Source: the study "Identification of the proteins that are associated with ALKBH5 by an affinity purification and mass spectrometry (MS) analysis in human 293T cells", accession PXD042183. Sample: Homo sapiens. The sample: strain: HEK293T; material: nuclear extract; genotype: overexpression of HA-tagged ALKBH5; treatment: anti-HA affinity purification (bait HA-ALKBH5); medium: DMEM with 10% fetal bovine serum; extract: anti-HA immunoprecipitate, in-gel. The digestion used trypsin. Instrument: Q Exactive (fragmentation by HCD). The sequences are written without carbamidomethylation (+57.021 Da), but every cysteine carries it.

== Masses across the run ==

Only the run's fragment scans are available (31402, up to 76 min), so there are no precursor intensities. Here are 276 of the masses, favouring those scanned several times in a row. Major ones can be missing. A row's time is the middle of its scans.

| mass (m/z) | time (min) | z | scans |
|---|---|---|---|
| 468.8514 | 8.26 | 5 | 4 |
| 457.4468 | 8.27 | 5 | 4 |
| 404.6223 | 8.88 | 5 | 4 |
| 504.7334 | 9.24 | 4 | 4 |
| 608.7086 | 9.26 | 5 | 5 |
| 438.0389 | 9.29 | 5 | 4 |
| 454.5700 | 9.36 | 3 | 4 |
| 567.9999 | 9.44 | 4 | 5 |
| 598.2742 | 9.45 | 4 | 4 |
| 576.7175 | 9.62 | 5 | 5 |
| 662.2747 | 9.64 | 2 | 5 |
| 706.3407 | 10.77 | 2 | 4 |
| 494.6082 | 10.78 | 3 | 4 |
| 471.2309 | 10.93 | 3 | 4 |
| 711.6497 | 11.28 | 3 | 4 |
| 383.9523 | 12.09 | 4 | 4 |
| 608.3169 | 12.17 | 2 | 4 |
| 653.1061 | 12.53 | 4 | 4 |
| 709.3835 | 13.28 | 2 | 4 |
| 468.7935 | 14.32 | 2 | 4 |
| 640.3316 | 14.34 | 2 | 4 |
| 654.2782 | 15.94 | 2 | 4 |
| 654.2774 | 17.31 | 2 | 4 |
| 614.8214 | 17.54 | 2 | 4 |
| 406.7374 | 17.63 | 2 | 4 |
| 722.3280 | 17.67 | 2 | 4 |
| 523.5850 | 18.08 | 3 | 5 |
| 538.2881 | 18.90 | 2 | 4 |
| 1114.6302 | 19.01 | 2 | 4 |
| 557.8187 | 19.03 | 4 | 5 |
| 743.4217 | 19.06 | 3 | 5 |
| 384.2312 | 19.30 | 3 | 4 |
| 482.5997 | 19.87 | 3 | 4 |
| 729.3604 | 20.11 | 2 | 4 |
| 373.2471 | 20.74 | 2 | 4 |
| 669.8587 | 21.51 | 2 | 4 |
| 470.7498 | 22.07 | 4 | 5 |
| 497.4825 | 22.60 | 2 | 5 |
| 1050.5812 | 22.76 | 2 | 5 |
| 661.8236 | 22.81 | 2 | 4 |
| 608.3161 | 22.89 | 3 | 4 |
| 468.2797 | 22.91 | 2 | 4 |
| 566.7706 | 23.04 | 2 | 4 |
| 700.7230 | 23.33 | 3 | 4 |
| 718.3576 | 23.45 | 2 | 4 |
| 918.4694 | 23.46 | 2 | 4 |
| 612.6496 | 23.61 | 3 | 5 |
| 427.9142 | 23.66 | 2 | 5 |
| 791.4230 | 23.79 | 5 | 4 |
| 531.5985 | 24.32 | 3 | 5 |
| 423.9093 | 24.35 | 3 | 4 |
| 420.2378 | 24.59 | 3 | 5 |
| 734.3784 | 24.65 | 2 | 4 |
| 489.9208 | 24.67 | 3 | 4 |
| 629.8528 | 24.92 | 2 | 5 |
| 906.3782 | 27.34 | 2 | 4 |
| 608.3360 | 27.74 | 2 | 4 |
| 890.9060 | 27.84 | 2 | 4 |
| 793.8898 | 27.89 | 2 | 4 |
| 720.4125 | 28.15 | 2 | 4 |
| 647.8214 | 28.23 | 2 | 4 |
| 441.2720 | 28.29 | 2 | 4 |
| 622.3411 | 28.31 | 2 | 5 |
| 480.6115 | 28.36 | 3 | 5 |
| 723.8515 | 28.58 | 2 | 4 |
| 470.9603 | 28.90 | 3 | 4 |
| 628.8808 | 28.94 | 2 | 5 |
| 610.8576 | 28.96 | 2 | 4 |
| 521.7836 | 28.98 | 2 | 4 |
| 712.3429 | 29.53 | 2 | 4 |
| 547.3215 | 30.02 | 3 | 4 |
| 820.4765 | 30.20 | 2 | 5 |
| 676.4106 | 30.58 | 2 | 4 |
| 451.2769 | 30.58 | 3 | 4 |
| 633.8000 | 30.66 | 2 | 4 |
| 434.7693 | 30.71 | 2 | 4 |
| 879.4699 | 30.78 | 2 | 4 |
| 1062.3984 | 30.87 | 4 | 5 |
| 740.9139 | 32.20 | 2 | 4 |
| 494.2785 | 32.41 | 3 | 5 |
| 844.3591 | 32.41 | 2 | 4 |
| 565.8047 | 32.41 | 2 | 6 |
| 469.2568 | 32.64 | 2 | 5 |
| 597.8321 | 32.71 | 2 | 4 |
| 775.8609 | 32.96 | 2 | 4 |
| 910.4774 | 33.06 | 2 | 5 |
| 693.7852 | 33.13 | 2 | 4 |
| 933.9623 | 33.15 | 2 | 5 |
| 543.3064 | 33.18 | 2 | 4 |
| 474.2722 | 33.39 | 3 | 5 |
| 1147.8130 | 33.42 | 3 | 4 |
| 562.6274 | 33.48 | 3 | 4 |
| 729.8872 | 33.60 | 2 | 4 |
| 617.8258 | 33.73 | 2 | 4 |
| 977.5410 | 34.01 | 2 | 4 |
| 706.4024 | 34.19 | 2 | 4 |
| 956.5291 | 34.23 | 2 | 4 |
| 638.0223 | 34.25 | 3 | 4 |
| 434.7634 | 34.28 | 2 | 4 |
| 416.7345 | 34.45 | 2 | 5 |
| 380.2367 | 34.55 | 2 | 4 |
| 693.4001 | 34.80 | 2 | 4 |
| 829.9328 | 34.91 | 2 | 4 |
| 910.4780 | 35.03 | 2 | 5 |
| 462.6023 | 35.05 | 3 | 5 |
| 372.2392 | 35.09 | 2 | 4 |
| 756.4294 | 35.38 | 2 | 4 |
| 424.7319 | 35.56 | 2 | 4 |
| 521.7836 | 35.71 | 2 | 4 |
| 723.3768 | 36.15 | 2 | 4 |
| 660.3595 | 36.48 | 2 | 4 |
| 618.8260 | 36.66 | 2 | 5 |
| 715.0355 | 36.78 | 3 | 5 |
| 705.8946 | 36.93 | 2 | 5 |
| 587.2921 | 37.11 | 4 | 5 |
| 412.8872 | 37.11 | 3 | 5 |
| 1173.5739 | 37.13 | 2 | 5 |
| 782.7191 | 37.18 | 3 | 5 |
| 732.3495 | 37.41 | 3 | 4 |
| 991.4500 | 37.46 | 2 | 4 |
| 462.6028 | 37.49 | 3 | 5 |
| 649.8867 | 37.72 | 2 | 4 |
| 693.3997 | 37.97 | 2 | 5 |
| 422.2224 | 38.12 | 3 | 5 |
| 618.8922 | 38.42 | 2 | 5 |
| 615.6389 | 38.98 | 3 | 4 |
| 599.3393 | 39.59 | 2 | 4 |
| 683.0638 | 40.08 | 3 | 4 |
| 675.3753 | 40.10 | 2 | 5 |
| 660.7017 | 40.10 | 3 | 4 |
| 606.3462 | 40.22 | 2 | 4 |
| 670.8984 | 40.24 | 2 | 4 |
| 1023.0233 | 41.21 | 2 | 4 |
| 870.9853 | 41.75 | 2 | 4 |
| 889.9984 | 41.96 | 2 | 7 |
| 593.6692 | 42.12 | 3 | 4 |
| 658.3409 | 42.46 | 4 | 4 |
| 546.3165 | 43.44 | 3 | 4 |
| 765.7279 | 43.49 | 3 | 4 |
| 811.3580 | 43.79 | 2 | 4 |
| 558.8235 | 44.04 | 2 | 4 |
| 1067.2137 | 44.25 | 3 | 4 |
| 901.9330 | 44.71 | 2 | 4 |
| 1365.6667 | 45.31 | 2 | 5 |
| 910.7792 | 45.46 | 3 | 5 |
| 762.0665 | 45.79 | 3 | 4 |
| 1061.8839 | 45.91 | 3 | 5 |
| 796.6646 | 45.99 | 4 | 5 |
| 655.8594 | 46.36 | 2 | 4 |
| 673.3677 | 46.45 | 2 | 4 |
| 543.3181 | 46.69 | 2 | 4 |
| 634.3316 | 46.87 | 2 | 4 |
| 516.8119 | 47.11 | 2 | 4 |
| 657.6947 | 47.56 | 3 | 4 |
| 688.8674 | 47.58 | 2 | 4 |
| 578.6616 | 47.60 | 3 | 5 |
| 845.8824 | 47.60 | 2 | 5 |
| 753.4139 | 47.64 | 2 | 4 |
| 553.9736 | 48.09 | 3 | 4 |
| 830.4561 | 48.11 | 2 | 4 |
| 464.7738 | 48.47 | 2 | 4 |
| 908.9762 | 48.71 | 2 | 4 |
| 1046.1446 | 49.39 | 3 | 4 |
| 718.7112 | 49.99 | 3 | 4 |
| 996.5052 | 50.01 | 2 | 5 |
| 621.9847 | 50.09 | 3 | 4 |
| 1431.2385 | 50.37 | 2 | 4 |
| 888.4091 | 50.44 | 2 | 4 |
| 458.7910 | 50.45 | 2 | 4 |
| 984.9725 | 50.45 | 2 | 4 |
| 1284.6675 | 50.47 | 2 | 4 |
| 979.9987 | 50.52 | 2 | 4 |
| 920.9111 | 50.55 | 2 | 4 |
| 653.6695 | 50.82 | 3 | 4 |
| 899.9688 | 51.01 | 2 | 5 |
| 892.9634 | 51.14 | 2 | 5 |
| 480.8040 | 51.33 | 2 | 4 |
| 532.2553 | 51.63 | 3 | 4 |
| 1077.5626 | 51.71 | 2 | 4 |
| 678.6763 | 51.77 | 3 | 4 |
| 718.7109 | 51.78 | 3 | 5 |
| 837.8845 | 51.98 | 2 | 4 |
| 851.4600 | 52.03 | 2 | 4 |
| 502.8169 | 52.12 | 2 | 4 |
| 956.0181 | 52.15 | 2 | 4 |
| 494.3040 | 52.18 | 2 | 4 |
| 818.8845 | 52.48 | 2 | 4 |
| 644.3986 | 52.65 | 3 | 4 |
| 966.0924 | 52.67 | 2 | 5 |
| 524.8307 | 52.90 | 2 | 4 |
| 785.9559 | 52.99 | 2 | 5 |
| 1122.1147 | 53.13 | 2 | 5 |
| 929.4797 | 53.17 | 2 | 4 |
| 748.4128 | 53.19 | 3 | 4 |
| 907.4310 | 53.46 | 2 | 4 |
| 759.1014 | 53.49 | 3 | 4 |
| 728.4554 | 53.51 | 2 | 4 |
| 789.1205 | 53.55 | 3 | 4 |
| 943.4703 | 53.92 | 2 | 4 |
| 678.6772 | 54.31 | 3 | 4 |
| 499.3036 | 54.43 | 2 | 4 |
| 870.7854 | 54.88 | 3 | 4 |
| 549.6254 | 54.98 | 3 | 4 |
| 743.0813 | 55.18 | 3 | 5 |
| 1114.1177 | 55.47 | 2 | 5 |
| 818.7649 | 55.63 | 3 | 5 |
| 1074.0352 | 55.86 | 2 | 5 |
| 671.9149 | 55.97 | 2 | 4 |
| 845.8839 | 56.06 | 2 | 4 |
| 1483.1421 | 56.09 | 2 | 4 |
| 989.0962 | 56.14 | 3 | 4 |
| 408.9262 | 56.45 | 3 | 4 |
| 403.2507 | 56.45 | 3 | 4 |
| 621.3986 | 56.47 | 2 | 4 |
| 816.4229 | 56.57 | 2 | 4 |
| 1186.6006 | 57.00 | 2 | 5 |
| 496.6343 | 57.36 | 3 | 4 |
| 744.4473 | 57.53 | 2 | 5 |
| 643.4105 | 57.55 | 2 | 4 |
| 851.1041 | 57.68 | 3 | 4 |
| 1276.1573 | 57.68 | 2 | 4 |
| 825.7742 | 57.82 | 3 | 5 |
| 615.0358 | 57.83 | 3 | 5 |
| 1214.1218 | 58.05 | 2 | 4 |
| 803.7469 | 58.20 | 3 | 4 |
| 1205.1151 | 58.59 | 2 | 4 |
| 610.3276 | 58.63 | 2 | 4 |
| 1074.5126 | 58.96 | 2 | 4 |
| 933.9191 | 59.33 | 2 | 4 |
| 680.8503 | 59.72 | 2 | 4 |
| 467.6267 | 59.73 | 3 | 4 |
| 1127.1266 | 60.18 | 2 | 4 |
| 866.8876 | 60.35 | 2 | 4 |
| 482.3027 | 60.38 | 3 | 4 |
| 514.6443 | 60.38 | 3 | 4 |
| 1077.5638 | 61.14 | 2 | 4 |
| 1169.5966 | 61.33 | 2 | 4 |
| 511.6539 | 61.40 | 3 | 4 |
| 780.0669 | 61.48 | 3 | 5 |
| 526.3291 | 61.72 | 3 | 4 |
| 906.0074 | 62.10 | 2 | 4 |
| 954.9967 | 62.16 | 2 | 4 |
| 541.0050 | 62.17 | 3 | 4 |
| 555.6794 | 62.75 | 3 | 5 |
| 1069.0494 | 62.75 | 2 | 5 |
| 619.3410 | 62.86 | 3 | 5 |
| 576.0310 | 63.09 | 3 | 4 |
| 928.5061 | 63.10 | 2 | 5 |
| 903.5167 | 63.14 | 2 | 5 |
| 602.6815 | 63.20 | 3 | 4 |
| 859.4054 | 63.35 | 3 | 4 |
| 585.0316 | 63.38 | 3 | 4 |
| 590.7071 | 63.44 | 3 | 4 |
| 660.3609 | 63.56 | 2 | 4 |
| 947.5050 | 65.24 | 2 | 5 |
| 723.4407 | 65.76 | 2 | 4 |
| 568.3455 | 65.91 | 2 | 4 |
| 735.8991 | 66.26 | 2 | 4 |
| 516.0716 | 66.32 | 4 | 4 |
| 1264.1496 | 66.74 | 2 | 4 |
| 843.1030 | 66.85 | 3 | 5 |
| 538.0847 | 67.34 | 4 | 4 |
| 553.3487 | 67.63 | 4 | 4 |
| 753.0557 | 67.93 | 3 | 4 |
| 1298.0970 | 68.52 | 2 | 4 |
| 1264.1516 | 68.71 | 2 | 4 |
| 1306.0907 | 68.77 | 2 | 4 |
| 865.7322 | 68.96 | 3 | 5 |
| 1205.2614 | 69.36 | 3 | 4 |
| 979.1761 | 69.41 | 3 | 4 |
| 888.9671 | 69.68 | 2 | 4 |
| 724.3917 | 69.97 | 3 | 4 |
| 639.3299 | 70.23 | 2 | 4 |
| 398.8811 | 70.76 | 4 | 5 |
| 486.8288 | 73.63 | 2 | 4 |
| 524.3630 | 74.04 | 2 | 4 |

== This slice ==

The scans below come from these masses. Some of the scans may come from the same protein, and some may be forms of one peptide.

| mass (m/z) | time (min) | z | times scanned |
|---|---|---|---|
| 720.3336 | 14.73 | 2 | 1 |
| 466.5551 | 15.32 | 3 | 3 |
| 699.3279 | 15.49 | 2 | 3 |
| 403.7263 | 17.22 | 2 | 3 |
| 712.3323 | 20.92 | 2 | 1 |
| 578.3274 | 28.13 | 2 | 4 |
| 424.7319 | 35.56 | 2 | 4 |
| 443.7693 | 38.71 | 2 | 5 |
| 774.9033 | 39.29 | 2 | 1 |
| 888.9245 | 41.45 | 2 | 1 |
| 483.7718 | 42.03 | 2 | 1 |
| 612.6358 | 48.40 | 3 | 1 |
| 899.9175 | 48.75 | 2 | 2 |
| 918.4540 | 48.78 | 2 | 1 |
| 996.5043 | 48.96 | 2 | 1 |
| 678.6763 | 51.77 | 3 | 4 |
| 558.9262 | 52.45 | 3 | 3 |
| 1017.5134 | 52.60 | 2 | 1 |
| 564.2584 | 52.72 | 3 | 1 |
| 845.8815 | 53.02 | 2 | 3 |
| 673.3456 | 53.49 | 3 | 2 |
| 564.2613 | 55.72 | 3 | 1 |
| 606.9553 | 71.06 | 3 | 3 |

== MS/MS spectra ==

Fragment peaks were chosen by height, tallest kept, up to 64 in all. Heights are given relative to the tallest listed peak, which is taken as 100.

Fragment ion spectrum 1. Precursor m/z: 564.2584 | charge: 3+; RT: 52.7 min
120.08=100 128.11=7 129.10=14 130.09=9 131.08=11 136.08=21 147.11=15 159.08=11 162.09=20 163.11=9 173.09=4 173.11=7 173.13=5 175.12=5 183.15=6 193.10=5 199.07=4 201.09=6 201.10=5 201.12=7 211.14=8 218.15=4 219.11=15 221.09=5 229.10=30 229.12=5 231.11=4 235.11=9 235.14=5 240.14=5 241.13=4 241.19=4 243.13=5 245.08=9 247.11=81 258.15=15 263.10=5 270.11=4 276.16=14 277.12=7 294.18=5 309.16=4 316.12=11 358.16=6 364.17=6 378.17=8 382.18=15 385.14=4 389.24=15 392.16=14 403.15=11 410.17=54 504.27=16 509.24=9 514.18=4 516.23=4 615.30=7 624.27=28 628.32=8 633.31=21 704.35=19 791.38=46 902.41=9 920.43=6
Peaks accounted for: 120.08 (immonium F); 247.11 (b2); 410.17 (b3); 791.38 (y7); 229.10 (b2-H2O); 624.27 (b5); 136.08 (immonium Y); 633.31 (y5); 162.09 (a1); 704.35 (y6); 504.27 (y4); 147.11 (y1); 389.24 (y3); 219.11 (a2); 258.15 (y2-H2O); 382.18 (a3); 276.16 (y2); 392.16 (b3-H2O); 129.10 (y1-H2O); 131.08 (int SA-CO); 403.15 (int SAED); 159.08 (int SA); 316.12 (int AED); 509.24 (b4); 130.09 (y1-NH3); 245.08 (int ED); 235.11 (int DF-CO); 902.41 (y8-H2O); 378.17 (int YVD); 201.12 (int DL-CO); 615.30 (y5-H2O); 277.12 (int FE); 920.43 (y8); 201.09 (int AE); 358.16 (int EDL); 193.10 (int GY-CO); 221.09 (int GY); 263.10 (int DF); 243.13 (int LE); 229.12 (int DL); 173.09 (int AE-CO)
Candidates:
1. (ac)-FGYVDFESAEDLEK	90%
Protein: Nucleolin (NCL, P19338)

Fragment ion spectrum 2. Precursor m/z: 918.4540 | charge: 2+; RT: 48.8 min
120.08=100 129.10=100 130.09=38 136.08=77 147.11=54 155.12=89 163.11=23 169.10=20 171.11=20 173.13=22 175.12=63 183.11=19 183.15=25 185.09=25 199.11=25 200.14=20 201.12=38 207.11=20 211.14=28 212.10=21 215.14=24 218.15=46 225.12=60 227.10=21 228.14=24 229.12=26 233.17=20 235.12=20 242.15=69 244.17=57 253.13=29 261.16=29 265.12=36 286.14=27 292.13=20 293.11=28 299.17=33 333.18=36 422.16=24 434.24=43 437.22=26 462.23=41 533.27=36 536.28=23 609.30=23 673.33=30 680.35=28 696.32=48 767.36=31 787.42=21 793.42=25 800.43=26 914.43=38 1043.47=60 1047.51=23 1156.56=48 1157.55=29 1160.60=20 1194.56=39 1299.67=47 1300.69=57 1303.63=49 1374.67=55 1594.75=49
Peaks accounted for: 120.08 (immonium F); 129.10 (y1-H2O); 136.08 (immonium Y); 242.15 (b2); 225.12 (b2-NH3); 1043.47 (y9); 1374.67 (b12); 147.11 (y1); 1303.63 (y11); 1594.75 (y14); 1156.56 (y10); 696.32 (y6); 218.15 (y2); 914.43 (y8); 201.12 (y2-NH3); 130.09 (y1-NH3); 333.18 (y3); 533.27 (b5); 299.17 (b3); 767.36 (y7); 261.16 (int FI); 680.35 (b6); 793.42 (b7); 609.30 (y5); 200.14 (y2-H2O); 292.13 (int GYA); 233.17 (int FI-CO)
Candidates:
1. (+26)-SKGYAFIEFASFEDAK	85%
2. other	15%
Protein: Nucleolin (NCL, P19338)

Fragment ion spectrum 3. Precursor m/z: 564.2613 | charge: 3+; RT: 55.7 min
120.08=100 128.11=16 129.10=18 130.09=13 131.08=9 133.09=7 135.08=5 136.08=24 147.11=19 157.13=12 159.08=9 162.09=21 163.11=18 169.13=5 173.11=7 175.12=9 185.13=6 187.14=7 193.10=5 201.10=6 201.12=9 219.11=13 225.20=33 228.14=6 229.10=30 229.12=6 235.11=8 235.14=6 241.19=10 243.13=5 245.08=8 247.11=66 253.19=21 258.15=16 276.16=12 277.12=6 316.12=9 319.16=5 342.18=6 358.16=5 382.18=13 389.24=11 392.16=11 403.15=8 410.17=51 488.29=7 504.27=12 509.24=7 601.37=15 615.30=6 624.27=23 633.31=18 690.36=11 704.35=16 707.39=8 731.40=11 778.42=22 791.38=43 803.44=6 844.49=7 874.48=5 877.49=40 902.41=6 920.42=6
Same precursor as scan 1, but 3 min later. Recurring here: that scan's y1, y2, y3, y4, y5, y6, y7 and y8.
Peaks accounted for: 120.08 (immonium F); 247.11 (b2); 410.17 (b3); 791.38 (y7); 229.10 (b2-H2O); 136.08 (immonium Y); 624.27 (b5); 162.09 (a1); 147.11 (y1); 129.10 (y1-H2O); 633.31 (y5); 704.35 (y6); 258.15 (y2-H2O); 382.18 (a3); 219.11 (a2); 130.09 (y1-NH3); 504.27 (y4); 276.16 (y2); 392.16 (b3-H2O); 389.24 (y3); 201.12 (int DL-CO); 131.08 (int SA-CO); 316.12 (int AED); 159.08 (int SA); 403.15 (int SAED); 245.08 (int ED); 509.24 (b4); 277.12 (int FE); 229.12 (int DL); 902.41 (y8-H2O); 920.42 (y8); 615.30 (y5-H2O); 358.16 (int EDL); 243.13 (int LE)
Candidates:
1. (ac)-FGYVDFESAEDLEK	90%
Protein: Nucleolin (NCL, P19338)

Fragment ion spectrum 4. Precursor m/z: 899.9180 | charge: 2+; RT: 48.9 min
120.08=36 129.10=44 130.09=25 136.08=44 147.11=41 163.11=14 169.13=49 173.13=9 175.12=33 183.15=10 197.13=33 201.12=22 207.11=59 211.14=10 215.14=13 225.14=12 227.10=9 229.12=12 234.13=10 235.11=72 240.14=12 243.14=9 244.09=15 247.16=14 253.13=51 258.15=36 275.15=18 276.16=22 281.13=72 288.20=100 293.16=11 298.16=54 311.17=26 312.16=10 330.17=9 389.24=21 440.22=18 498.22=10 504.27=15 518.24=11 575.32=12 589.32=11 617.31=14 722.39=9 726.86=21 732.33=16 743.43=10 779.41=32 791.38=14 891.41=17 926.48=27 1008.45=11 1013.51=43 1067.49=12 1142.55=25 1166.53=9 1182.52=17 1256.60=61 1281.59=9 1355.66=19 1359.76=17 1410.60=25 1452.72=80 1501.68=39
Peaks accounted for: no ion series assigned
Candidates: not identified

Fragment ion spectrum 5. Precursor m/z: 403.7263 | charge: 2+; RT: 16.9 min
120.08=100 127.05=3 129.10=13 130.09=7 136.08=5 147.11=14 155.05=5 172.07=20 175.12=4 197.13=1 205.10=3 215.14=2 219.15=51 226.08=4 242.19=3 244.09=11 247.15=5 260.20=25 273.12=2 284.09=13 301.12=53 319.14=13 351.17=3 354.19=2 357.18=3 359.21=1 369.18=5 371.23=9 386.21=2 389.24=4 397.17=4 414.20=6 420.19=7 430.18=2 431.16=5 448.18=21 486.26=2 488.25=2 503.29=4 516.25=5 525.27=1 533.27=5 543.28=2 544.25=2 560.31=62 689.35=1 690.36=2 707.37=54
Peaks accounted for: 120.08 (immonium F); 560.31 (y5); 707.37 (y6); 301.12 (int GNE); 219.15 (a2); 260.20 (y2); 448.18 (int FGNE); 172.07 (int GN); 147.11 (y1); 129.10 (y1-H2O); 319.14 (int FGN); 244.09 (int NE); 371.23 (y3-H2O); 130.09 (y1-NH3); 414.20 (int GNEI); 247.15 (b2); 389.24 (y3); 503.29 (y4); 226.08 (int NE-H2O); 242.19 (y2-H2O); 357.18 (int NEI); 205.10 (int FG); 543.28 (y5-NH3); 354.19 (y6²⁺); 486.26 (y4-NH3)
Candidates:
1. VFGNEIK	99%
Protein: Nucleolin (NCL, P19338)

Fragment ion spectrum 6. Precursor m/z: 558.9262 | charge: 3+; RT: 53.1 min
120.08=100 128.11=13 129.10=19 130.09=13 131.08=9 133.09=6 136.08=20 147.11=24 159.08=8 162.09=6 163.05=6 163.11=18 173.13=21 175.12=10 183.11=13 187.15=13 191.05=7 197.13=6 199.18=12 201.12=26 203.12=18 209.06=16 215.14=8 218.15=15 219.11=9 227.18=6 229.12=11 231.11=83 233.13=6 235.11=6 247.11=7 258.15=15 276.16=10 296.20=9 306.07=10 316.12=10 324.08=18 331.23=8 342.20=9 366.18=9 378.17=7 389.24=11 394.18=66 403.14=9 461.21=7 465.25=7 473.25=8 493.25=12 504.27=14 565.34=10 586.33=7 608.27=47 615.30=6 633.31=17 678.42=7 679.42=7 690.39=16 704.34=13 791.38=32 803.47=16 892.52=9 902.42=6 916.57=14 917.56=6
Compared with scan 1, this peptide measures about 16.00 Da lighter. The peaks in common include that scan's y1, y2, y3, y4, y5, y6 and y7. Moved by the same mass: that scan's b2 to 231.11, b3 to 394.18, b4 to 493.25, b5 to 608.27.
Peaks accounted for: 120.08 (immonium F); 231.11 (b2); 394.18 (b3); 608.27 (b5); 791.38 (y7); 201.12 (int DL-CO); 147.11 (y1); 136.08 (immonium Y); 129.10 (y1-H2O); 203.12 (a2); 633.31 (y5); 258.15 (y2-H2O); 504.27 (y4); 130.09 (y1-NH3); 704.34 (y6); 493.25 (b4); 389.24 (y3); 229.12 (int DL); 276.16 (y2); 316.12 (int AED); 403.14 (int SAED); 131.08 (int SA-CO); 366.18 (a3); 159.08 (int SA); 378.17 (int YVD); 465.25 (a4); 902.42 (y8-H2O); 615.30 (y5-H2O)
Candidates:
1. (+26)-FGYVDFESAEDLEK	90%
Protein: Nucleolin (NCL, P19338)

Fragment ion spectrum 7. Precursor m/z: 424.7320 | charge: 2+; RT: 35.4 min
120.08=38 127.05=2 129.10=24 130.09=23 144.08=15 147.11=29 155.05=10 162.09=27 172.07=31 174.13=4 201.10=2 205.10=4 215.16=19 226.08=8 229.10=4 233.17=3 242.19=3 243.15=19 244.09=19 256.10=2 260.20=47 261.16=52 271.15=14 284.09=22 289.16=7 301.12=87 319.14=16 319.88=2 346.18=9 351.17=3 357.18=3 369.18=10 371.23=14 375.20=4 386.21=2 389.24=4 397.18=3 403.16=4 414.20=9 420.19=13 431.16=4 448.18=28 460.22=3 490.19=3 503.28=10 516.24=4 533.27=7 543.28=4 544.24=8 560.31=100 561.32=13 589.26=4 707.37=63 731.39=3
Compared with scan 5, the neutral mass is about 42.01 Da heavier. Recurring here: that scan's y1, y2, y3, y4, y5 and y6. Shifted by that mass: that scan's b2 to 289.16.
Peaks accounted for: 560.31 (y5); 301.12 (int GNE); 707.37 (y6); 261.16 (a2); 260.20 (y2); 120.08 (immonium F); 172.07 (int GN); 147.11 (y1); 448.18 (int FGNE); 129.10 (y1-H2O); 130.09 (y1-NH3); 244.09 (int NE); 319.14 (int FGN); 371.23 (y3-H2O); 271.15 (b2-H2O); 503.28 (y4); 414.20 (int GNEI); 346.18 (b3); 226.08 (int NE-H2O); 289.16 (b2); 543.28 (y5-NH3); 389.24 (y3); 589.26 (b5); 205.10 (int FG); 460.22 (b4); 357.18 (int NEI); 242.19 (y2-H2O)
Candidates:
1. (ac)-VFGNEIK	90%
Protein: Nucleolin (NCL, P19338)

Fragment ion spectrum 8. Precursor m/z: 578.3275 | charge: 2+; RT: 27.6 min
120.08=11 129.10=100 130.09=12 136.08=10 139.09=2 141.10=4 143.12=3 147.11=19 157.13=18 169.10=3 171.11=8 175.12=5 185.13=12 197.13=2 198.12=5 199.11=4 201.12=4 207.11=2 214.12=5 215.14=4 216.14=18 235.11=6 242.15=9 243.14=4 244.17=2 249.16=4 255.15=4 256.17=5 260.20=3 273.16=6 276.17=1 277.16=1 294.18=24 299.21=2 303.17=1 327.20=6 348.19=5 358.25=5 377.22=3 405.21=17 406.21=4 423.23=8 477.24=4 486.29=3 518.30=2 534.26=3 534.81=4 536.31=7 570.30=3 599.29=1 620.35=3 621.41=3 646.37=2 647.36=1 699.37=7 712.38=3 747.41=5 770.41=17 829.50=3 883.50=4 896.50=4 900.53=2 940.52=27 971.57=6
Peaks accounted for: 129.10 (y1-H2O); 940.52 (y8); 294.18 (y2); 147.11 (y1); 216.14 (b2); 770.41 (y6); 405.21 (y3-H2O); 130.09 (y1-NH3); 120.08 (immonium F); 136.08 (immonium Y); 242.15 (int GIA); 423.23 (y3); 171.11 (int GI); 536.31 (y4); 699.37 (y5); 235.11 (int AY); 273.16 (b3); 198.12 (b2-H2O); 348.19 (int IAY); 243.14 (int IE); 215.14 (int IE-CO); 477.24 (int AYIE); 199.11 (b2-NH3); 255.15 (b3-H2O); 883.50 (y7); 534.81 (y9²⁺); 620.35 (b6); 143.12 (int GI-CO); 299.21 (int KGI); 518.30 (y4-H2O); 207.11 (int AY-CO); 277.16 (y2-NH3); 276.17 (y2-H2O)
Candidates:
1. SKGIAYIEFK	99%
Protein: Nucleolin (NCL, P19338)
Apparently also in the isolation window: AIAAAHTFLLK [z=2] - 185.13 (b2); 256.17 (b3); 260.20 (y2); 327.20 (b4); 829.50 (y7); 896.50 (b9); 900.53 (y8); 971.57 (y9)

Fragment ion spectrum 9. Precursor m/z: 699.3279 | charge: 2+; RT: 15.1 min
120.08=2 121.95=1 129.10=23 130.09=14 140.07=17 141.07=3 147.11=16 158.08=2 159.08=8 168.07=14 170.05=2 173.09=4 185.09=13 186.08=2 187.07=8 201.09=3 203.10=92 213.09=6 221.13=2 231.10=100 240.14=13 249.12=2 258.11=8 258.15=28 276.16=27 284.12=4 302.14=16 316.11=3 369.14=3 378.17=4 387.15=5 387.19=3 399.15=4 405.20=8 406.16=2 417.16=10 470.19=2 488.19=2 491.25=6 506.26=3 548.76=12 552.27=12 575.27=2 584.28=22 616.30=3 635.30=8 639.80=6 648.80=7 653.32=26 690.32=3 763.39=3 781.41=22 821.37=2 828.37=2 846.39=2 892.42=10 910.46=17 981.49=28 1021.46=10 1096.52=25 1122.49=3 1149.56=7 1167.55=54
Peaks accounted for: 231.10 (b2); 203.10 (a2); 1167.55 (y10); 258.15 (y2-H2O); 981.49 (y8); 276.16 (y2); 653.32 (y5); 1096.52 (y9); 129.10 (y1-H2O); 781.41 (y6); 584.28 (y10²⁺); 910.46 (y7); 147.11 (y1); 302.14 (b3); 130.09 (y1-NH3); 552.27 (y4); 548.76 (y9²⁺); 417.16 (b4); 187.07 (int AD); 159.08 (int AD-CO); 635.30 (y5-H2O); 405.20 (y3); 258.11 (int ADA); 1149.56 (y10-H2O); 648.80 (y11²⁺); 491.25 (y8²⁺); 213.09 (b2-H2O); 639.80 (y11-H2O²⁺); 378.17 (int TFE); 173.09 (int EA-CO); 399.15 (b4-H2O); 284.12 (b3-H2O); 387.19 (y3-H2O); 316.11 (int EAD); 201.09 (int EA); 690.32 (prec-H2O²⁺); 1122.49 (b10); 221.13 (int TF-CO); 249.12 (int TF); 828.37 (b8-H2O); 846.39 (b8); 575.27 (y10-H2O²⁺); 470.19 (b5-H2O); 406.16 (int FEE); 120.08 (immonium F)
Candidates:
1. TEADAEKTFEEK	99%
Protein: Nucleolin (NCL, P19338)

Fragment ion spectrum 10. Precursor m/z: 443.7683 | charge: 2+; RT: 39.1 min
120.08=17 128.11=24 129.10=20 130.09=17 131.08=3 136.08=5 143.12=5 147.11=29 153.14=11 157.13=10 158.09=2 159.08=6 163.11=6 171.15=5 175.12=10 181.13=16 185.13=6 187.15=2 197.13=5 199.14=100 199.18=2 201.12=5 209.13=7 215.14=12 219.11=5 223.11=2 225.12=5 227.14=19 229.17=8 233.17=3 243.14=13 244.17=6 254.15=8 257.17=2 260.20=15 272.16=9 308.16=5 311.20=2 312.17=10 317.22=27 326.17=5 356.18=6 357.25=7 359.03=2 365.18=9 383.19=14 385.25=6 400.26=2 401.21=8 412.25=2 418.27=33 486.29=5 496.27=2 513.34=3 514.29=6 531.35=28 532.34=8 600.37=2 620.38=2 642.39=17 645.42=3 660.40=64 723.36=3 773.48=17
Peaks accounted for: 199.14 (a2); 660.40 (y6); 418.27 (y4); 147.11 (y1); 531.35 (y5); 317.22 (y3); 129.10 (y1-H2O); 227.14 (b2); 642.39 (y6-H2O); 130.09 (y1-NH3); 773.48 (y7); 260.20 (y2); 243.14 (int LE); 215.14 (int LT); 272.16 (int LTG); 401.21 (int ELTG); 254.15 (int LTG-H2O); 209.13 (b2-H2O); 159.08 (int TG); 356.18 (b3); 201.12 (y4-NH3²⁺); 225.12 (int LE-H2O); 197.13 (int LT-H2O); 131.08 (int TG-CO); 513.34 (y5-H2O); 187.15 (int LT-CO); 400.26 (y4-H2O)
Candidates:
1. (ac)-ALELTGLK	85%
2. other	15%
Protein: Nucleolin (NCL, P19338)

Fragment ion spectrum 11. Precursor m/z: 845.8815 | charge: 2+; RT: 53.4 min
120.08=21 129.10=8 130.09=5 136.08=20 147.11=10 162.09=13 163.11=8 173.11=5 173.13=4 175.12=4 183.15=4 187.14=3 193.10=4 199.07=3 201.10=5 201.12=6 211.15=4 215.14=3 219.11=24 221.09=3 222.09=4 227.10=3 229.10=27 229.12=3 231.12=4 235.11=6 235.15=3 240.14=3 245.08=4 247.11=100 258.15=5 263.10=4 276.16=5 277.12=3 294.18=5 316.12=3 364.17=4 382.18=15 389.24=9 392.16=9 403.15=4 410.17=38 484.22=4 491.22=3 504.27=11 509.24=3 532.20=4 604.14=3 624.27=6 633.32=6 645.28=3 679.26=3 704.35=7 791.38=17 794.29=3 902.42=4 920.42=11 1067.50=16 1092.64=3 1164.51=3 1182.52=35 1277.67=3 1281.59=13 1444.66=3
The same neutral mass as scan 1, in a different charge state. The peaks in common include that scan's y1, y2, y3, y4, y5, y6, y7 and y8.
Peaks accounted for: 247.11 (b2); 410.17 (b3); 1182.52 (y10); 229.10 (b2-H2O); 219.11 (a2); 120.08 (immonium F); 136.08 (immonium Y); 791.38 (y7); 1067.50 (y9); 382.18 (a3); 162.09 (a1); 1281.59 (y11); 504.27 (y4); 920.42 (y8); 147.11 (y1); 392.16 (b3-H2O); 389.24 (y3); 129.10 (y1-H2O); 704.35 (y6); 201.12 (int DL-CO); 235.11 (int DF-CO); 633.32 (y5); 624.27 (b5); 276.16 (y2); 258.15 (y2-H2O); 130.09 (y1-NH3); 263.10 (int DF); 403.15 (int SAED); 245.08 (int ED); 193.10 (int GY-CO); 902.42 (y8-H2O); 316.12 (int AED); 229.12 (int DL); 1444.66 (y12); 277.12 (int FE); 509.24 (b4); 221.09 (int GY); 1164.51 (y10-H2O)
Candidates:
1. (ac)-FGYVDFESAEDLEK	85%
2. other	15%
Protein: Nucleolin (NCL, P19338)

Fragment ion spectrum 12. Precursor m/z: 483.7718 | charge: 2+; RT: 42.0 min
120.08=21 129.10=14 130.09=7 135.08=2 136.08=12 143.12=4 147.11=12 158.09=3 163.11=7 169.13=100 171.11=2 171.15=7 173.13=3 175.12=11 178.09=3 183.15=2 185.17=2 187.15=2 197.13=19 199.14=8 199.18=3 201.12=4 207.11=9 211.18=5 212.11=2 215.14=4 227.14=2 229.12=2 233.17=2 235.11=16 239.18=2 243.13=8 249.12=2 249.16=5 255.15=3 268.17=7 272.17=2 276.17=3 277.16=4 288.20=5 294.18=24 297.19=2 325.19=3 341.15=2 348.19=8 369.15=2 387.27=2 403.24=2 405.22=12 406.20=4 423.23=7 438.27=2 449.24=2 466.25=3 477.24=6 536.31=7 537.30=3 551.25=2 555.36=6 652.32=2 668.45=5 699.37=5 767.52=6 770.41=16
Compared with scan 8, the neutral mass is about 189.11 Da lighter. The peaks in common include that scan's y1, y2, y3, y4, y5 and y6.
Peaks accounted for: 169.13 (a2); 294.18 (y2); 120.08 (immonium F); 197.13 (b2); 235.11 (int AY); 770.41 (y6); 129.10 (y1-H2O); 405.22 (y3-H2O); 147.11 (y1); 136.08 (immonium Y); 207.11 (int AY-CO); 243.13 (int IE); 348.19 (int IAY); 423.23 (y3); 268.17 (b3); 130.09 (y1-NH3); 536.31 (y4); 477.24 (int AYIE); 699.37 (y5); 406.20 (y3-NH3); 277.16 (y2-NH3); 215.14 (int IE-CO); 276.17 (y2-H2O)
Candidates:
1. (+26)-GIAYIEFK	85%
2. other	15%
Protein: Nucleolin (NCL, P19338)

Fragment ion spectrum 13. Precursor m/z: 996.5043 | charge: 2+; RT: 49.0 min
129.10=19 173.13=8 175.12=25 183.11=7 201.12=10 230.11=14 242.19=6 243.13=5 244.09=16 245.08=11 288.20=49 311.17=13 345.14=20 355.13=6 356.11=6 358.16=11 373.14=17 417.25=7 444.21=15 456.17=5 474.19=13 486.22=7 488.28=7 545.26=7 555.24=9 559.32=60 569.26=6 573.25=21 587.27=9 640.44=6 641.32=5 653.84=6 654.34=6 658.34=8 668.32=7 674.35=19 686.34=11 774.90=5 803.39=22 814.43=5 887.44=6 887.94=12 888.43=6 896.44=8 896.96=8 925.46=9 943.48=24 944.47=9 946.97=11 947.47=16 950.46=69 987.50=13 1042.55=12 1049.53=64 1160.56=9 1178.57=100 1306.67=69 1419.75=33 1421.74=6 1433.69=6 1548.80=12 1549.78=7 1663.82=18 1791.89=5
Peaks accounted for: 1178.57 (y10); 1306.67 (y11); 950.46 (y8); 1049.53 (y9); 559.32 (y5); 288.20 (y2); 1419.75 (y12); 175.12 (y1); 943.48 (b8); 803.39 (y7); 573.25 (b5); 345.14 (int TQD); 674.35 (y6); 1663.82 (y14); 373.14 (int QDE); 244.09 (int QD); 947.47 (y16²⁺+i); 444.21 (b4); 230.11 (int TQ); 987.50 (prec-H2O²⁺); 474.19 (int TQDE); 311.17 (b3-H2O); 887.94 (y15-NH3²⁺); 1548.80 (y13); 1042.55 (b9); 946.97 (y16²⁺); 358.16 (int DEL); 245.08 (int DE); 686.34 (b6); 201.12 (b2); 555.24 (b5-H2O); 1160.56 (y10-H2O); 925.46 (b8-H2O); 658.34 (a6); 173.13 (a2); 896.44 (y15²⁺); 183.11 (b2-H2O); 545.26 (a5); 668.32 (b6-H2O); 488.28 (y4); 417.25 (y3); 1433.69 (b12); 654.34 (y11²⁺+i); 653.84 (y11²⁺); 242.19 (int LK); 887.44 (y15-H2O²⁺); 355.13 (int QDE-H2O); 243.13 (int EL); 1791.89 (y15); 814.43 (b7); 774.90 (y13²⁺)
Candidates:
1. VTQDELKEVFEDAAEIR	99%
Protein: Nucleolin (NCL, P19338)

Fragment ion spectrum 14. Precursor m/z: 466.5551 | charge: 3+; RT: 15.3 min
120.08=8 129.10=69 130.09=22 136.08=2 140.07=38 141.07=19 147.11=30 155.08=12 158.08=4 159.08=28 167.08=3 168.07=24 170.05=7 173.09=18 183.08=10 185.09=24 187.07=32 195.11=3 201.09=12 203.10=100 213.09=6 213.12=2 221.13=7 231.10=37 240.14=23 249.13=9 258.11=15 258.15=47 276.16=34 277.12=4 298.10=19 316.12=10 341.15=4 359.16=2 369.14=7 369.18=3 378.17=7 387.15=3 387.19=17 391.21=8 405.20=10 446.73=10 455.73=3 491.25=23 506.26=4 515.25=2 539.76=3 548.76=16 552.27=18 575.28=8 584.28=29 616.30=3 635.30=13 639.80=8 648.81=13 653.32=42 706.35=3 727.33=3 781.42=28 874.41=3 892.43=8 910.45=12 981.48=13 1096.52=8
Same neutral mass as scan 9, in a different charge state and at about the same time. The peaks in common include that scan's y6, y7, y8, y8²⁺, y9, y9²⁺, y10²⁺ and y11²⁺.
Peaks accounted for: 203.10 (y3²⁺); 129.10 (y1-H2O); 258.15 (y2-H2O); 653.32 (y5); 231.10 (b2); 276.16 (y2); 187.07 (int AD); 147.11 (y1); 584.28 (y10²⁺); 159.08 (int AD-CO); 781.42 (y6); 491.25 (y8²⁺); 130.09 (y1-NH3); 298.10 (int EAD-H2O); 552.27 (y4); 173.09 (int EA-CO); 387.19 (y3-H2O); 548.76 (y9²⁺); 258.11 (int ADA); 635.30 (y5-H2O); 648.81 (y11²⁺); 981.48 (y8); 201.09 (int EA); 910.45 (y7); 446.73 (y7-H2O²⁺); 183.08 (int EA-H2O); 405.20 (y3); 316.12 (int EAD); 249.13 (int TF); 391.21 (y6²⁺); 1096.52 (y9); 639.80 (y11-H2O²⁺); 120.08 (immonium F); 575.28 (y10-H2O²⁺); 221.13 (int TF-CO); 378.17 (int TFE); 213.09 (b2-H2O); 277.12 (int FE); 506.26 (int EKTF); 539.76 (y9-H2O²⁺); 727.33 (b7-H2O); 455.73 (y7²⁺)
Candidates:
1. TEADAEKTFEEK	99%
Protein: Nucleolin (NCL, P19338)

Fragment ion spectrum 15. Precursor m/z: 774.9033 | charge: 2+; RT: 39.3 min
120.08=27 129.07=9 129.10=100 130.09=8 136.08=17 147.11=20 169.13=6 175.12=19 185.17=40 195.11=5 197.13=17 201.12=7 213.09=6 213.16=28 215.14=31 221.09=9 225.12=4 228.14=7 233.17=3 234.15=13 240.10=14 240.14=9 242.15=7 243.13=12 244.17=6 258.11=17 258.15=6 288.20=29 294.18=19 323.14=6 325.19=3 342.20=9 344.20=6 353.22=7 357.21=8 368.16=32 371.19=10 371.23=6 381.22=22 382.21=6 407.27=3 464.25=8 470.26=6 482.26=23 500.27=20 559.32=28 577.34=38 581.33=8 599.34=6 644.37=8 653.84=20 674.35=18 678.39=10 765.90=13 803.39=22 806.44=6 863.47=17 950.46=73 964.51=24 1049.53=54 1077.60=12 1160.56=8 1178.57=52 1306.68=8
Relative to scan 13, this peptide measures about 443.20 Da lighter. The peaks in common include that scan's y5, y6, y7, y8, y9, y10, y11 and y11²⁺. Moved by the same mass: that scan's b6 to 243.13 (b2 here), b7 to 371.23 (b3 here), b8 to 500.27 (b4 here), b9 to 599.34 (b5 here).
Peaks accounted for: 950.46 (y8); 1049.53 (y9); 1178.57 (y10); 215.14 (a2); 288.20 (y2); 559.32 (y5); 120.08 (immonium F); 482.26 (b4-H2O); 803.39 (y7); 500.27 (b4); 653.84 (y11²⁺); 175.12 (y1); 674.35 (y6); 258.11 (int DAA); 765.90 (prec-H2O²⁺); 243.13 (b2); 240.14 (int KE-H2O); 1306.68 (y11); 357.21 (int KEV); 1160.56 (y10-H2O); 581.33 (b5-H2O); 353.22 (b3-H2O); 371.23 (b3); 599.34 (b5); 258.15 (int KE); 225.12 (b2-H2O)
Candidates:
1. ELKEVFEDAAEIR	99%
Protein: Nucleolin (NCL, P19338)

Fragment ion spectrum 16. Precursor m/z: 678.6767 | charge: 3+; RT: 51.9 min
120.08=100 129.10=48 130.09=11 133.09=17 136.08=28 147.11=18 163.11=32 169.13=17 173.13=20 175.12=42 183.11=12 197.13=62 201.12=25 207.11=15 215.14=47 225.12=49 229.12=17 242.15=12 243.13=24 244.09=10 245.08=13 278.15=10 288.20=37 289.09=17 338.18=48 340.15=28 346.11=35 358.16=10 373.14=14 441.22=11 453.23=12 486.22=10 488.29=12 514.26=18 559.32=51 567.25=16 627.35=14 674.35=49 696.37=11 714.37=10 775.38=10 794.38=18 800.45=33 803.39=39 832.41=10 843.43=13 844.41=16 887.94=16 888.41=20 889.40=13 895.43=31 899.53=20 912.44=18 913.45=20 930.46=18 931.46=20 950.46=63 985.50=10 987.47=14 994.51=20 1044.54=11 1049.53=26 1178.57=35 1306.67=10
Against scan 13, this peptide measures about 42.01 Da heavier. Recurring here: that scan's y4, y5, y6, y7, y8, y9, y10 and y11. Moved by the same mass: that scan's b2 to 243.13, b4 to 486.22, b8 to 985.50.
Peaks accounted for: 120.08 (immonium F); 950.46 (y8); 559.32 (y5); 674.35 (y6); 225.12 (b2-H2O); 215.14 (a2); 175.12 (y1); 803.39 (y7); 288.20 (y2); 1178.57 (y10); 340.15 (int DEL-H2O); 1049.53 (y9); 201.12 (int EV-CO); 243.13 (b2); 930.46 (b16²⁺); 229.12 (int EV); 887.94 (y15-NH3²⁺); 373.14 (int QDE); 245.08 (int DE); 488.29 (y4); 244.09 (int QD); 832.41 (y14²⁺); 358.16 (int DEL); 1306.67 (y11); 985.50 (b8); 486.22 (b4)
Candidates:
1. (ac)-VTQDELKEVFEDAAEIR	90%
Protein: Nucleolin (NCL, P19338)

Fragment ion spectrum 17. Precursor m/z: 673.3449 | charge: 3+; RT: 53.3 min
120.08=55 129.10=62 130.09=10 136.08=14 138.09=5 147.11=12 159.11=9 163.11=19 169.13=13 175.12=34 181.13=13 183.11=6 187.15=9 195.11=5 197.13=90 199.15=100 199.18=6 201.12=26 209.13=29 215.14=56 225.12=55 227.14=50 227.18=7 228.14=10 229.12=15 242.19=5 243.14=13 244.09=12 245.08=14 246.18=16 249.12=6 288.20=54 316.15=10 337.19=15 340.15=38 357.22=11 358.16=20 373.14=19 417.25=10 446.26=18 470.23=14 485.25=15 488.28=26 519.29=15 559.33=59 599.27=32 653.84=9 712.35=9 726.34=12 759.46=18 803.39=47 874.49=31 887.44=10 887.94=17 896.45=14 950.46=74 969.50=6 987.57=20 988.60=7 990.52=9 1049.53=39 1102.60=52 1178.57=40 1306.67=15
Relative to scan 13, this peptide measures about 26.02 Da heavier. Shared peaks include that scan's y5, y7, y8, y9, y10, y11, y11²⁺ and y15²⁺. Shifted by that mass: that scan's b2 to 227.14, b4 to 470.23, b5 to 599.27, b6 to 712.35, b8 to 969.50.
Peaks accounted for: 199.15 (a2); 950.46 (y8); 559.33 (y5); 215.14 (int EL-CO); 120.08 (immonium F); 225.12 (int EL-H2O); 288.20 (y2); 227.14 (b2); 803.39 (y7); 1178.57 (y10); 1049.53 (y9); 340.15 (int DEL-H2O); 175.12 (y1); 599.27 (b5); 209.13 (y3²⁺); 201.12 (int EV-CO); 488.28 (y4); 358.16 (int DEL); 373.14 (int QDE); 887.94 (y15-NH3²⁺); 485.25 (b8²⁺); 337.19 (b3-H2O); 229.12 (int EV); 1306.67 (y11); 245.08 (int DE); 896.45 (y15²⁺); 470.23 (b4); 243.14 (int EL); 244.09 (int QD); 357.22 (int KEV); 887.44 (y15-H2O²⁺); 417.25 (y3); 653.84 (y11²⁺); 712.35 (b6); 969.50 (b8); 242.19 (int LK)
Candidates:
1. (+26)-VTQDELKEVFEDAAEIR	85%
2. other	15%
Protein: Nucleolin (NCL, P19338)

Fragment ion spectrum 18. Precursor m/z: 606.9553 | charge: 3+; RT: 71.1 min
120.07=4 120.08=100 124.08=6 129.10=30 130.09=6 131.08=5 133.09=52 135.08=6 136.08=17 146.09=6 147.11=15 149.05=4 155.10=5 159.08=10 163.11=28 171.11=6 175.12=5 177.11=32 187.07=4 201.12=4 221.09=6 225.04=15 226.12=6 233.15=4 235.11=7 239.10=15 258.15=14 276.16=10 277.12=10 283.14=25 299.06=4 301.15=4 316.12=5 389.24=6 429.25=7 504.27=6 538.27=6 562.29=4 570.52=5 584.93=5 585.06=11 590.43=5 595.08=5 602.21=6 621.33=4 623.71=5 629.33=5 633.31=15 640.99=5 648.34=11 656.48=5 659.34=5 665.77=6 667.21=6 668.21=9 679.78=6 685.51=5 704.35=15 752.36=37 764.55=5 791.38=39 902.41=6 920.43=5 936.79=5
Against scan 3, the neutral mass is about 128.08 Da heavier. Recurring here: scan 3's y1, y2, y3, y4, y5, y6, y7 and y8. Shifted by that mass: that scan's b3 to 538.27 (b4 here), b5 to 752.36 (b6 here).
Peaks accounted for: 120.08 (immonium F); 791.38 (y7); 752.36 (b6); 129.10 (y1-H2O); 136.08 (immonium Y); 633.31 (y5); 704.35 (y6); 147.11 (y1); 258.15 (y2-H2O); 277.12 (int FE); 276.16 (y2); 159.08 (int SA); 504.27 (y4); 389.24 (y3); 538.27 (b4); 171.11 (b1); 902.41 (y8-H2O); 130.09 (y1-NH3); 131.08 (int SA-CO); 920.43 (y8); 316.12 (int AED); 301.15 (b2-NH3)
Candidates:
1. (ac)-KFGYVDFESAEDLEK	85%
2. other	15%
Protein: Nucleolin (NCL, P19338)

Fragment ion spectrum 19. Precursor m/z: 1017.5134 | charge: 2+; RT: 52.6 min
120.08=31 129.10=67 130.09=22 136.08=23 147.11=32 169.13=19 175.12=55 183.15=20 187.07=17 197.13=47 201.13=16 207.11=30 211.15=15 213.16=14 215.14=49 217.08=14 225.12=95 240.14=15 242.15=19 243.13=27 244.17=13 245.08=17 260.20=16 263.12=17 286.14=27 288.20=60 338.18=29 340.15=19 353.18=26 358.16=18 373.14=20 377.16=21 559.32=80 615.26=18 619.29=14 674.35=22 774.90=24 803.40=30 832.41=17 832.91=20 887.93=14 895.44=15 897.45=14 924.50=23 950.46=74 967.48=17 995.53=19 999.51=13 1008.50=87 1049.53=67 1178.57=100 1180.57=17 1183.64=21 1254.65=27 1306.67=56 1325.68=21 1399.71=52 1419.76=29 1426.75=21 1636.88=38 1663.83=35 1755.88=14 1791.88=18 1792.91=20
Same neutral mass as scan 16, in a different charge state. Shared peaks include that scan's y5, y6, y7, y8, y9, y10, y11 and y14²⁺.
Peaks accounted for: 1178.57 (y10); 225.12 (b2-H2O); 1008.50 (prec-H2O²⁺); 559.32 (y5); 950.46 (y8); 1049.53 (y9); 288.20 (y2); 1306.67 (y11); 175.12 (y1); 215.14 (a2); 1663.83 (y14); 120.08 (immonium F); 803.40 (y7); 1419.76 (y12); 243.13 (b2); 353.18 (b3-H2O); 774.90 (y13²⁺); 674.35 (y6); 373.14 (int QDE); 832.91 (y14²⁺+i); 340.15 (int DEL-H2O); 1791.88 (y15); 358.16 (int DEL); 615.26 (b5); 187.07 (int DA); 967.48 (b8-H2O); 245.08 (int DE); 832.41 (y14²⁺); 887.93 (y15-NH3²⁺); 217.08 (int DE-CO)
Candidates:
1. (ac)-VTQDELKEVFEDAAEIR	85%
2. other	15%
Protein: Nucleolin (NCL, P19338)

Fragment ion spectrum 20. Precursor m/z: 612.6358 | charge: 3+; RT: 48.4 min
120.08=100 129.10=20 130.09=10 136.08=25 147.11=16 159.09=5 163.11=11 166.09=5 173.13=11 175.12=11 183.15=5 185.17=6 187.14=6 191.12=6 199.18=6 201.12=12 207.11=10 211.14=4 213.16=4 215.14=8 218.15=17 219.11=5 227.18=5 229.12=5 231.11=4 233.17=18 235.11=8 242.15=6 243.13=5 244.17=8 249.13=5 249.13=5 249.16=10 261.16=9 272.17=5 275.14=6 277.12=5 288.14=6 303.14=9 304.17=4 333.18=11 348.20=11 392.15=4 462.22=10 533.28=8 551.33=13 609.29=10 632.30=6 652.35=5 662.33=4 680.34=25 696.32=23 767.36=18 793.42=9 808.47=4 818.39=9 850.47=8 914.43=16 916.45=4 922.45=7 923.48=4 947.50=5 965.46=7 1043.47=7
The same neutral mass as scan 2, in a different charge state and at about the same time. The peaks in common include scan 2's y1, y2, y3, y5, y6, y7, y8 and y9.
Peaks accounted for: 120.08 (immonium F); 136.08 (immonium Y); 680.34 (b6); 696.32 (y6); 129.10 (y1-H2O); 233.17 (int FI-CO); 767.36 (y7); 218.15 (y2); 147.11 (y1); 914.43 (y8); 201.12 (y2-NH3); 333.18 (y3); 462.22 (y4); 207.11 (int YA-CO); 130.09 (y1-NH3); 609.29 (y5); 793.42 (b7); 261.16 (int FI); 533.28 (b5); 235.11 (int YA); 215.14 (int IE-CO); 1043.47 (y9); 191.12 (int AF-CO); 242.15 (b2); 277.12 (int EF); 249.13 (int EF-CO); 243.13 (int IE); 219.11 (int AF); 652.35 (a6); 392.15 (int FED); 662.33 (b6-H2O)
Candidates:
1. (+26)-SKGYAFIEFASFEDAK	85%
2. other	15%
Protein: Nucleolin (NCL, P19338)

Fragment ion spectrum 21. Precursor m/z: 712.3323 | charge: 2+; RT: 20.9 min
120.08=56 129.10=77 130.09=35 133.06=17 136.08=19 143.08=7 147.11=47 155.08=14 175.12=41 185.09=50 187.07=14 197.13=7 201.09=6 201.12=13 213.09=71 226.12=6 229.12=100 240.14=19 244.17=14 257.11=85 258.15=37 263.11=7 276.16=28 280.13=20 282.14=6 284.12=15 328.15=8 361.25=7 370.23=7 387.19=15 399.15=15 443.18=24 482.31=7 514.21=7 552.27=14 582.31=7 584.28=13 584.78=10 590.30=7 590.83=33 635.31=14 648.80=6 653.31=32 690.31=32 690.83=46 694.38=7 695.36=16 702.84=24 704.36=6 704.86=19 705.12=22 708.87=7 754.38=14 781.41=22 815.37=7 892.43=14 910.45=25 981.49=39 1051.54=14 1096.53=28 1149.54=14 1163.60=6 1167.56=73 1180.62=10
Against scan 14, this peptide measures about 26.01 Da heavier. Recurring here: scan 14's y4, y5, y6, y7, y8, y9, y10²⁺ and y11²⁺.
Peaks accounted for: 229.12 (a2); 257.11 (b2); 129.10 (y1-H2O); 1167.56 (y10); 120.08 (immonium F); 147.11 (y1); 981.49 (y8); 258.15 (y2-H2O); 130.09 (y1-NH3); 653.31 (y5); 1096.53 (y9); 276.16 (y2); 910.45 (y7); 443.18 (b4); 781.41 (y6); 387.19 (y3-H2O); 1149.54 (y10-H2O); 187.07 (int AD); 892.43 (y7-H2O); 635.31 (y5-H2O); 552.27 (y4); 584.28 (y10²⁺); 328.15 (b3); 514.21 (b5); 648.80 (y11²⁺); 201.09 (int EA)
Candidates:
1. (+26)-TEADAEKTFEEK	85%
2. other	15%
Protein: Nucleolin (NCL, P19338)

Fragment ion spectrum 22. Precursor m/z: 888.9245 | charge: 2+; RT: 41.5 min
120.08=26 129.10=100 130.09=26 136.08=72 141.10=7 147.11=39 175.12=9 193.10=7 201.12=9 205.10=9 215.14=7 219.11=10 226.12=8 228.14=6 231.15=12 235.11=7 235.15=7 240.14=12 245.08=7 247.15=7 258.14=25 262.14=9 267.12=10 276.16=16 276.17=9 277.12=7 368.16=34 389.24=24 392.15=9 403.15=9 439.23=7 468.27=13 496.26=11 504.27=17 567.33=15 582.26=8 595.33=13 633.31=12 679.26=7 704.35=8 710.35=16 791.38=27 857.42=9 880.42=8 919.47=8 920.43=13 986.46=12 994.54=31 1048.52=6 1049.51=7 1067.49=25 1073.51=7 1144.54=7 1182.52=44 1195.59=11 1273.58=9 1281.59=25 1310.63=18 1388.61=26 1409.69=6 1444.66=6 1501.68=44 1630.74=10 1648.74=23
Relative to scan 18, the neutral mass is about 42.01 Da lighter. The peaks in common include scan 18's y1, y2, y3, y4, y5, y6, y7 and y8. Moved by the same mass: scan 18's b4 to 496.26, b6 to 710.35.
Peaks accounted for: 129.10 (y1-H2O); 136.08 (immonium Y); 1182.52 (y10); 1501.68 (b13); 147.11 (y1); 368.16 (int FGY); 791.38 (y7); 130.09 (y1-NH3); 1388.61 (b12); 120.08 (immonium F); 1067.49 (y9); 1281.59 (y11); 258.14 (y2-H2O); 389.24 (y3); 1648.74 (y14); 504.27 (y4); 276.16 (y2); 710.35 (b6); 567.33 (a5); 595.33 (b5); 920.43 (y8); 468.27 (a4); 986.46 (b8); 633.31 (y5); 496.26 (b4); 1630.74 (b14); 403.15 (int SAED); 1273.58 (b11); 857.42 (b7); 276.17 (b2); 205.10 (int FG); 392.15 (int DFE); 704.35 (y6); 1073.51 (b9); 245.08 (int ED); 277.12 (int FE); 1144.54 (b10); 1444.66 (y12)
Candidates:
1. KFGYVDFESAEDLEK	99%
Protein: Nucleolin (NCL, P19338)

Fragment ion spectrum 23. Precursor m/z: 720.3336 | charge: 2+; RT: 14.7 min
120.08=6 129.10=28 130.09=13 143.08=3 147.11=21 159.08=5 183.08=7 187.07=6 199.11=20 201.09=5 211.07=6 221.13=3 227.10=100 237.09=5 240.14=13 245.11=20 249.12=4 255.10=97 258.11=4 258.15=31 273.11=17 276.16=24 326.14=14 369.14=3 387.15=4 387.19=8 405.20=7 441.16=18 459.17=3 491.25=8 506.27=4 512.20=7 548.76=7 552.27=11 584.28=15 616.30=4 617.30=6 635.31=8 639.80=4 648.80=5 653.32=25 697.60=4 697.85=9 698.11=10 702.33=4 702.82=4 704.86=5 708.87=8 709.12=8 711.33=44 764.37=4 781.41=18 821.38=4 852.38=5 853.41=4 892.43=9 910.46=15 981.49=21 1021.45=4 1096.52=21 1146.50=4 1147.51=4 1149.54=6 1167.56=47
Against scan 14, the neutral mass is about 42.01 Da heavier. Recurring here: scan 14's y6, y7, y8, y8²⁺, y9, y9²⁺, y10²⁺ and y11²⁺. Shifted by that mass: scan 14's b2 to 273.11.
Peaks accounted for: 255.10 (b2-H2O); 1167.56 (y10); 711.33 (prec-H2O²⁺); 258.15 (y2-H2O); 129.10 (y1-H2O); 653.32 (y5); 276.16 (y2); 147.11 (y1); 981.49 (y8); 1096.52 (y9); 245.11 (a2); 781.41 (y6); 441.16 (b4-H2O); 273.11 (b2); 584.28 (y10²⁺); 910.46 (y7); 326.14 (b3-H2O); 130.09 (y1-NH3); 552.27 (y4); 635.31 (y5-H2O); 491.25 (y8²⁺); 183.08 (int EA-H2O); 548.76 (y9²⁺); 512.20 (b5-H2O); 405.20 (y3); 120.08 (immonium F); 1149.54 (y10-H2O); 187.07 (int AD); 201.09 (int EA); 159.08 (int AD-CO); 648.80 (y11²⁺); 249.12 (int TF); 639.80 (y11-H2O²⁺); 258.11 (int ADA); 387.15 (int EADA); 1147.51 (b10-H2O+i); 1146.50 (b10-H2O); 506.27 (int EKTF); 459.17 (b4); 221.13 (int TF-CO)
Candidates:
1. (ac)-TEADAEKTFEEK	65%
2. other	35%
Protein: Nucleolin (NCL, P19338), if the peptide is right

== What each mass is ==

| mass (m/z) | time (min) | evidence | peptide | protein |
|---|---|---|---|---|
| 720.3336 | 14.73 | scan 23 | (ac)-TEADAEKTFEEK (uncertain) | NCL, if the peptide is right |
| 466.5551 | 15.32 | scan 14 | TEADAEKTFEEK | NCL |
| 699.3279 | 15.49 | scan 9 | TEADAEKTFEEK | NCL |
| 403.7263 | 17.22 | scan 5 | VFGNEIK | NCL |
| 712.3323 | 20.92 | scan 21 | (+26)-TEADAEKTFEEK | NCL |
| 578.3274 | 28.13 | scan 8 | SKGIAYIEFK | NCL |
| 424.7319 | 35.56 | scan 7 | (ac)-VFGNEIK | NCL |
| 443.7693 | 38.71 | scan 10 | (ac)-ALELTGLK | NCL |
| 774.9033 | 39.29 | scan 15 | ELKEVFEDAAEIR | NCL |
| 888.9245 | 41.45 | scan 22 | KFGYVDFESAEDLEK | NCL |
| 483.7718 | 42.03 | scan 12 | (+26)-GIAYIEFK | NCL |
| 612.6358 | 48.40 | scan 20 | (+26)-SKGYAFIEFASFEDAK | NCL |
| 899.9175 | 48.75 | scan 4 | unknown | - |
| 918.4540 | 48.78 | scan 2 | (+26)-SKGYAFIEFASFEDAK | NCL |
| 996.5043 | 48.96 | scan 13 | VTQDELKEVFEDAAEIR | NCL |
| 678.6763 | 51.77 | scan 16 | (ac)-VTQDELKEVFEDAAEIR | NCL |
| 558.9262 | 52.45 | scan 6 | (+26)-FGYVDFESAEDLEK | NCL |
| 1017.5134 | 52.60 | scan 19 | (ac)-VTQDELKEVFEDAAEIR | NCL |
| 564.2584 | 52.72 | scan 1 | (ac)-FGYVDFESAEDLEK | NCL |
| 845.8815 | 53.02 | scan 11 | (ac)-FGYVDFESAEDLEK | NCL |
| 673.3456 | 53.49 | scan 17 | (+26)-VTQDELKEVFEDAAEIR | NCL |
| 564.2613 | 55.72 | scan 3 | (ac)-FGYVDFESAEDLEK | NCL |
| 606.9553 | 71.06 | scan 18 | (ac)-KFGYVDFESAEDLEK | NCL |

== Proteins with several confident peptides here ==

- Scans 1, 2, 3, 5, 6, 7, 8, 9, 10, 11, 12, 13, 14, 15, 16, 17, 18, 19, 20, 21 and 22: 10 peptides of Nucleolin (NCL, P19338). These scans cover residues 348-377, 404-420, 428-449 and 522-537 of its 710 residues. Scan 23 may belong here too.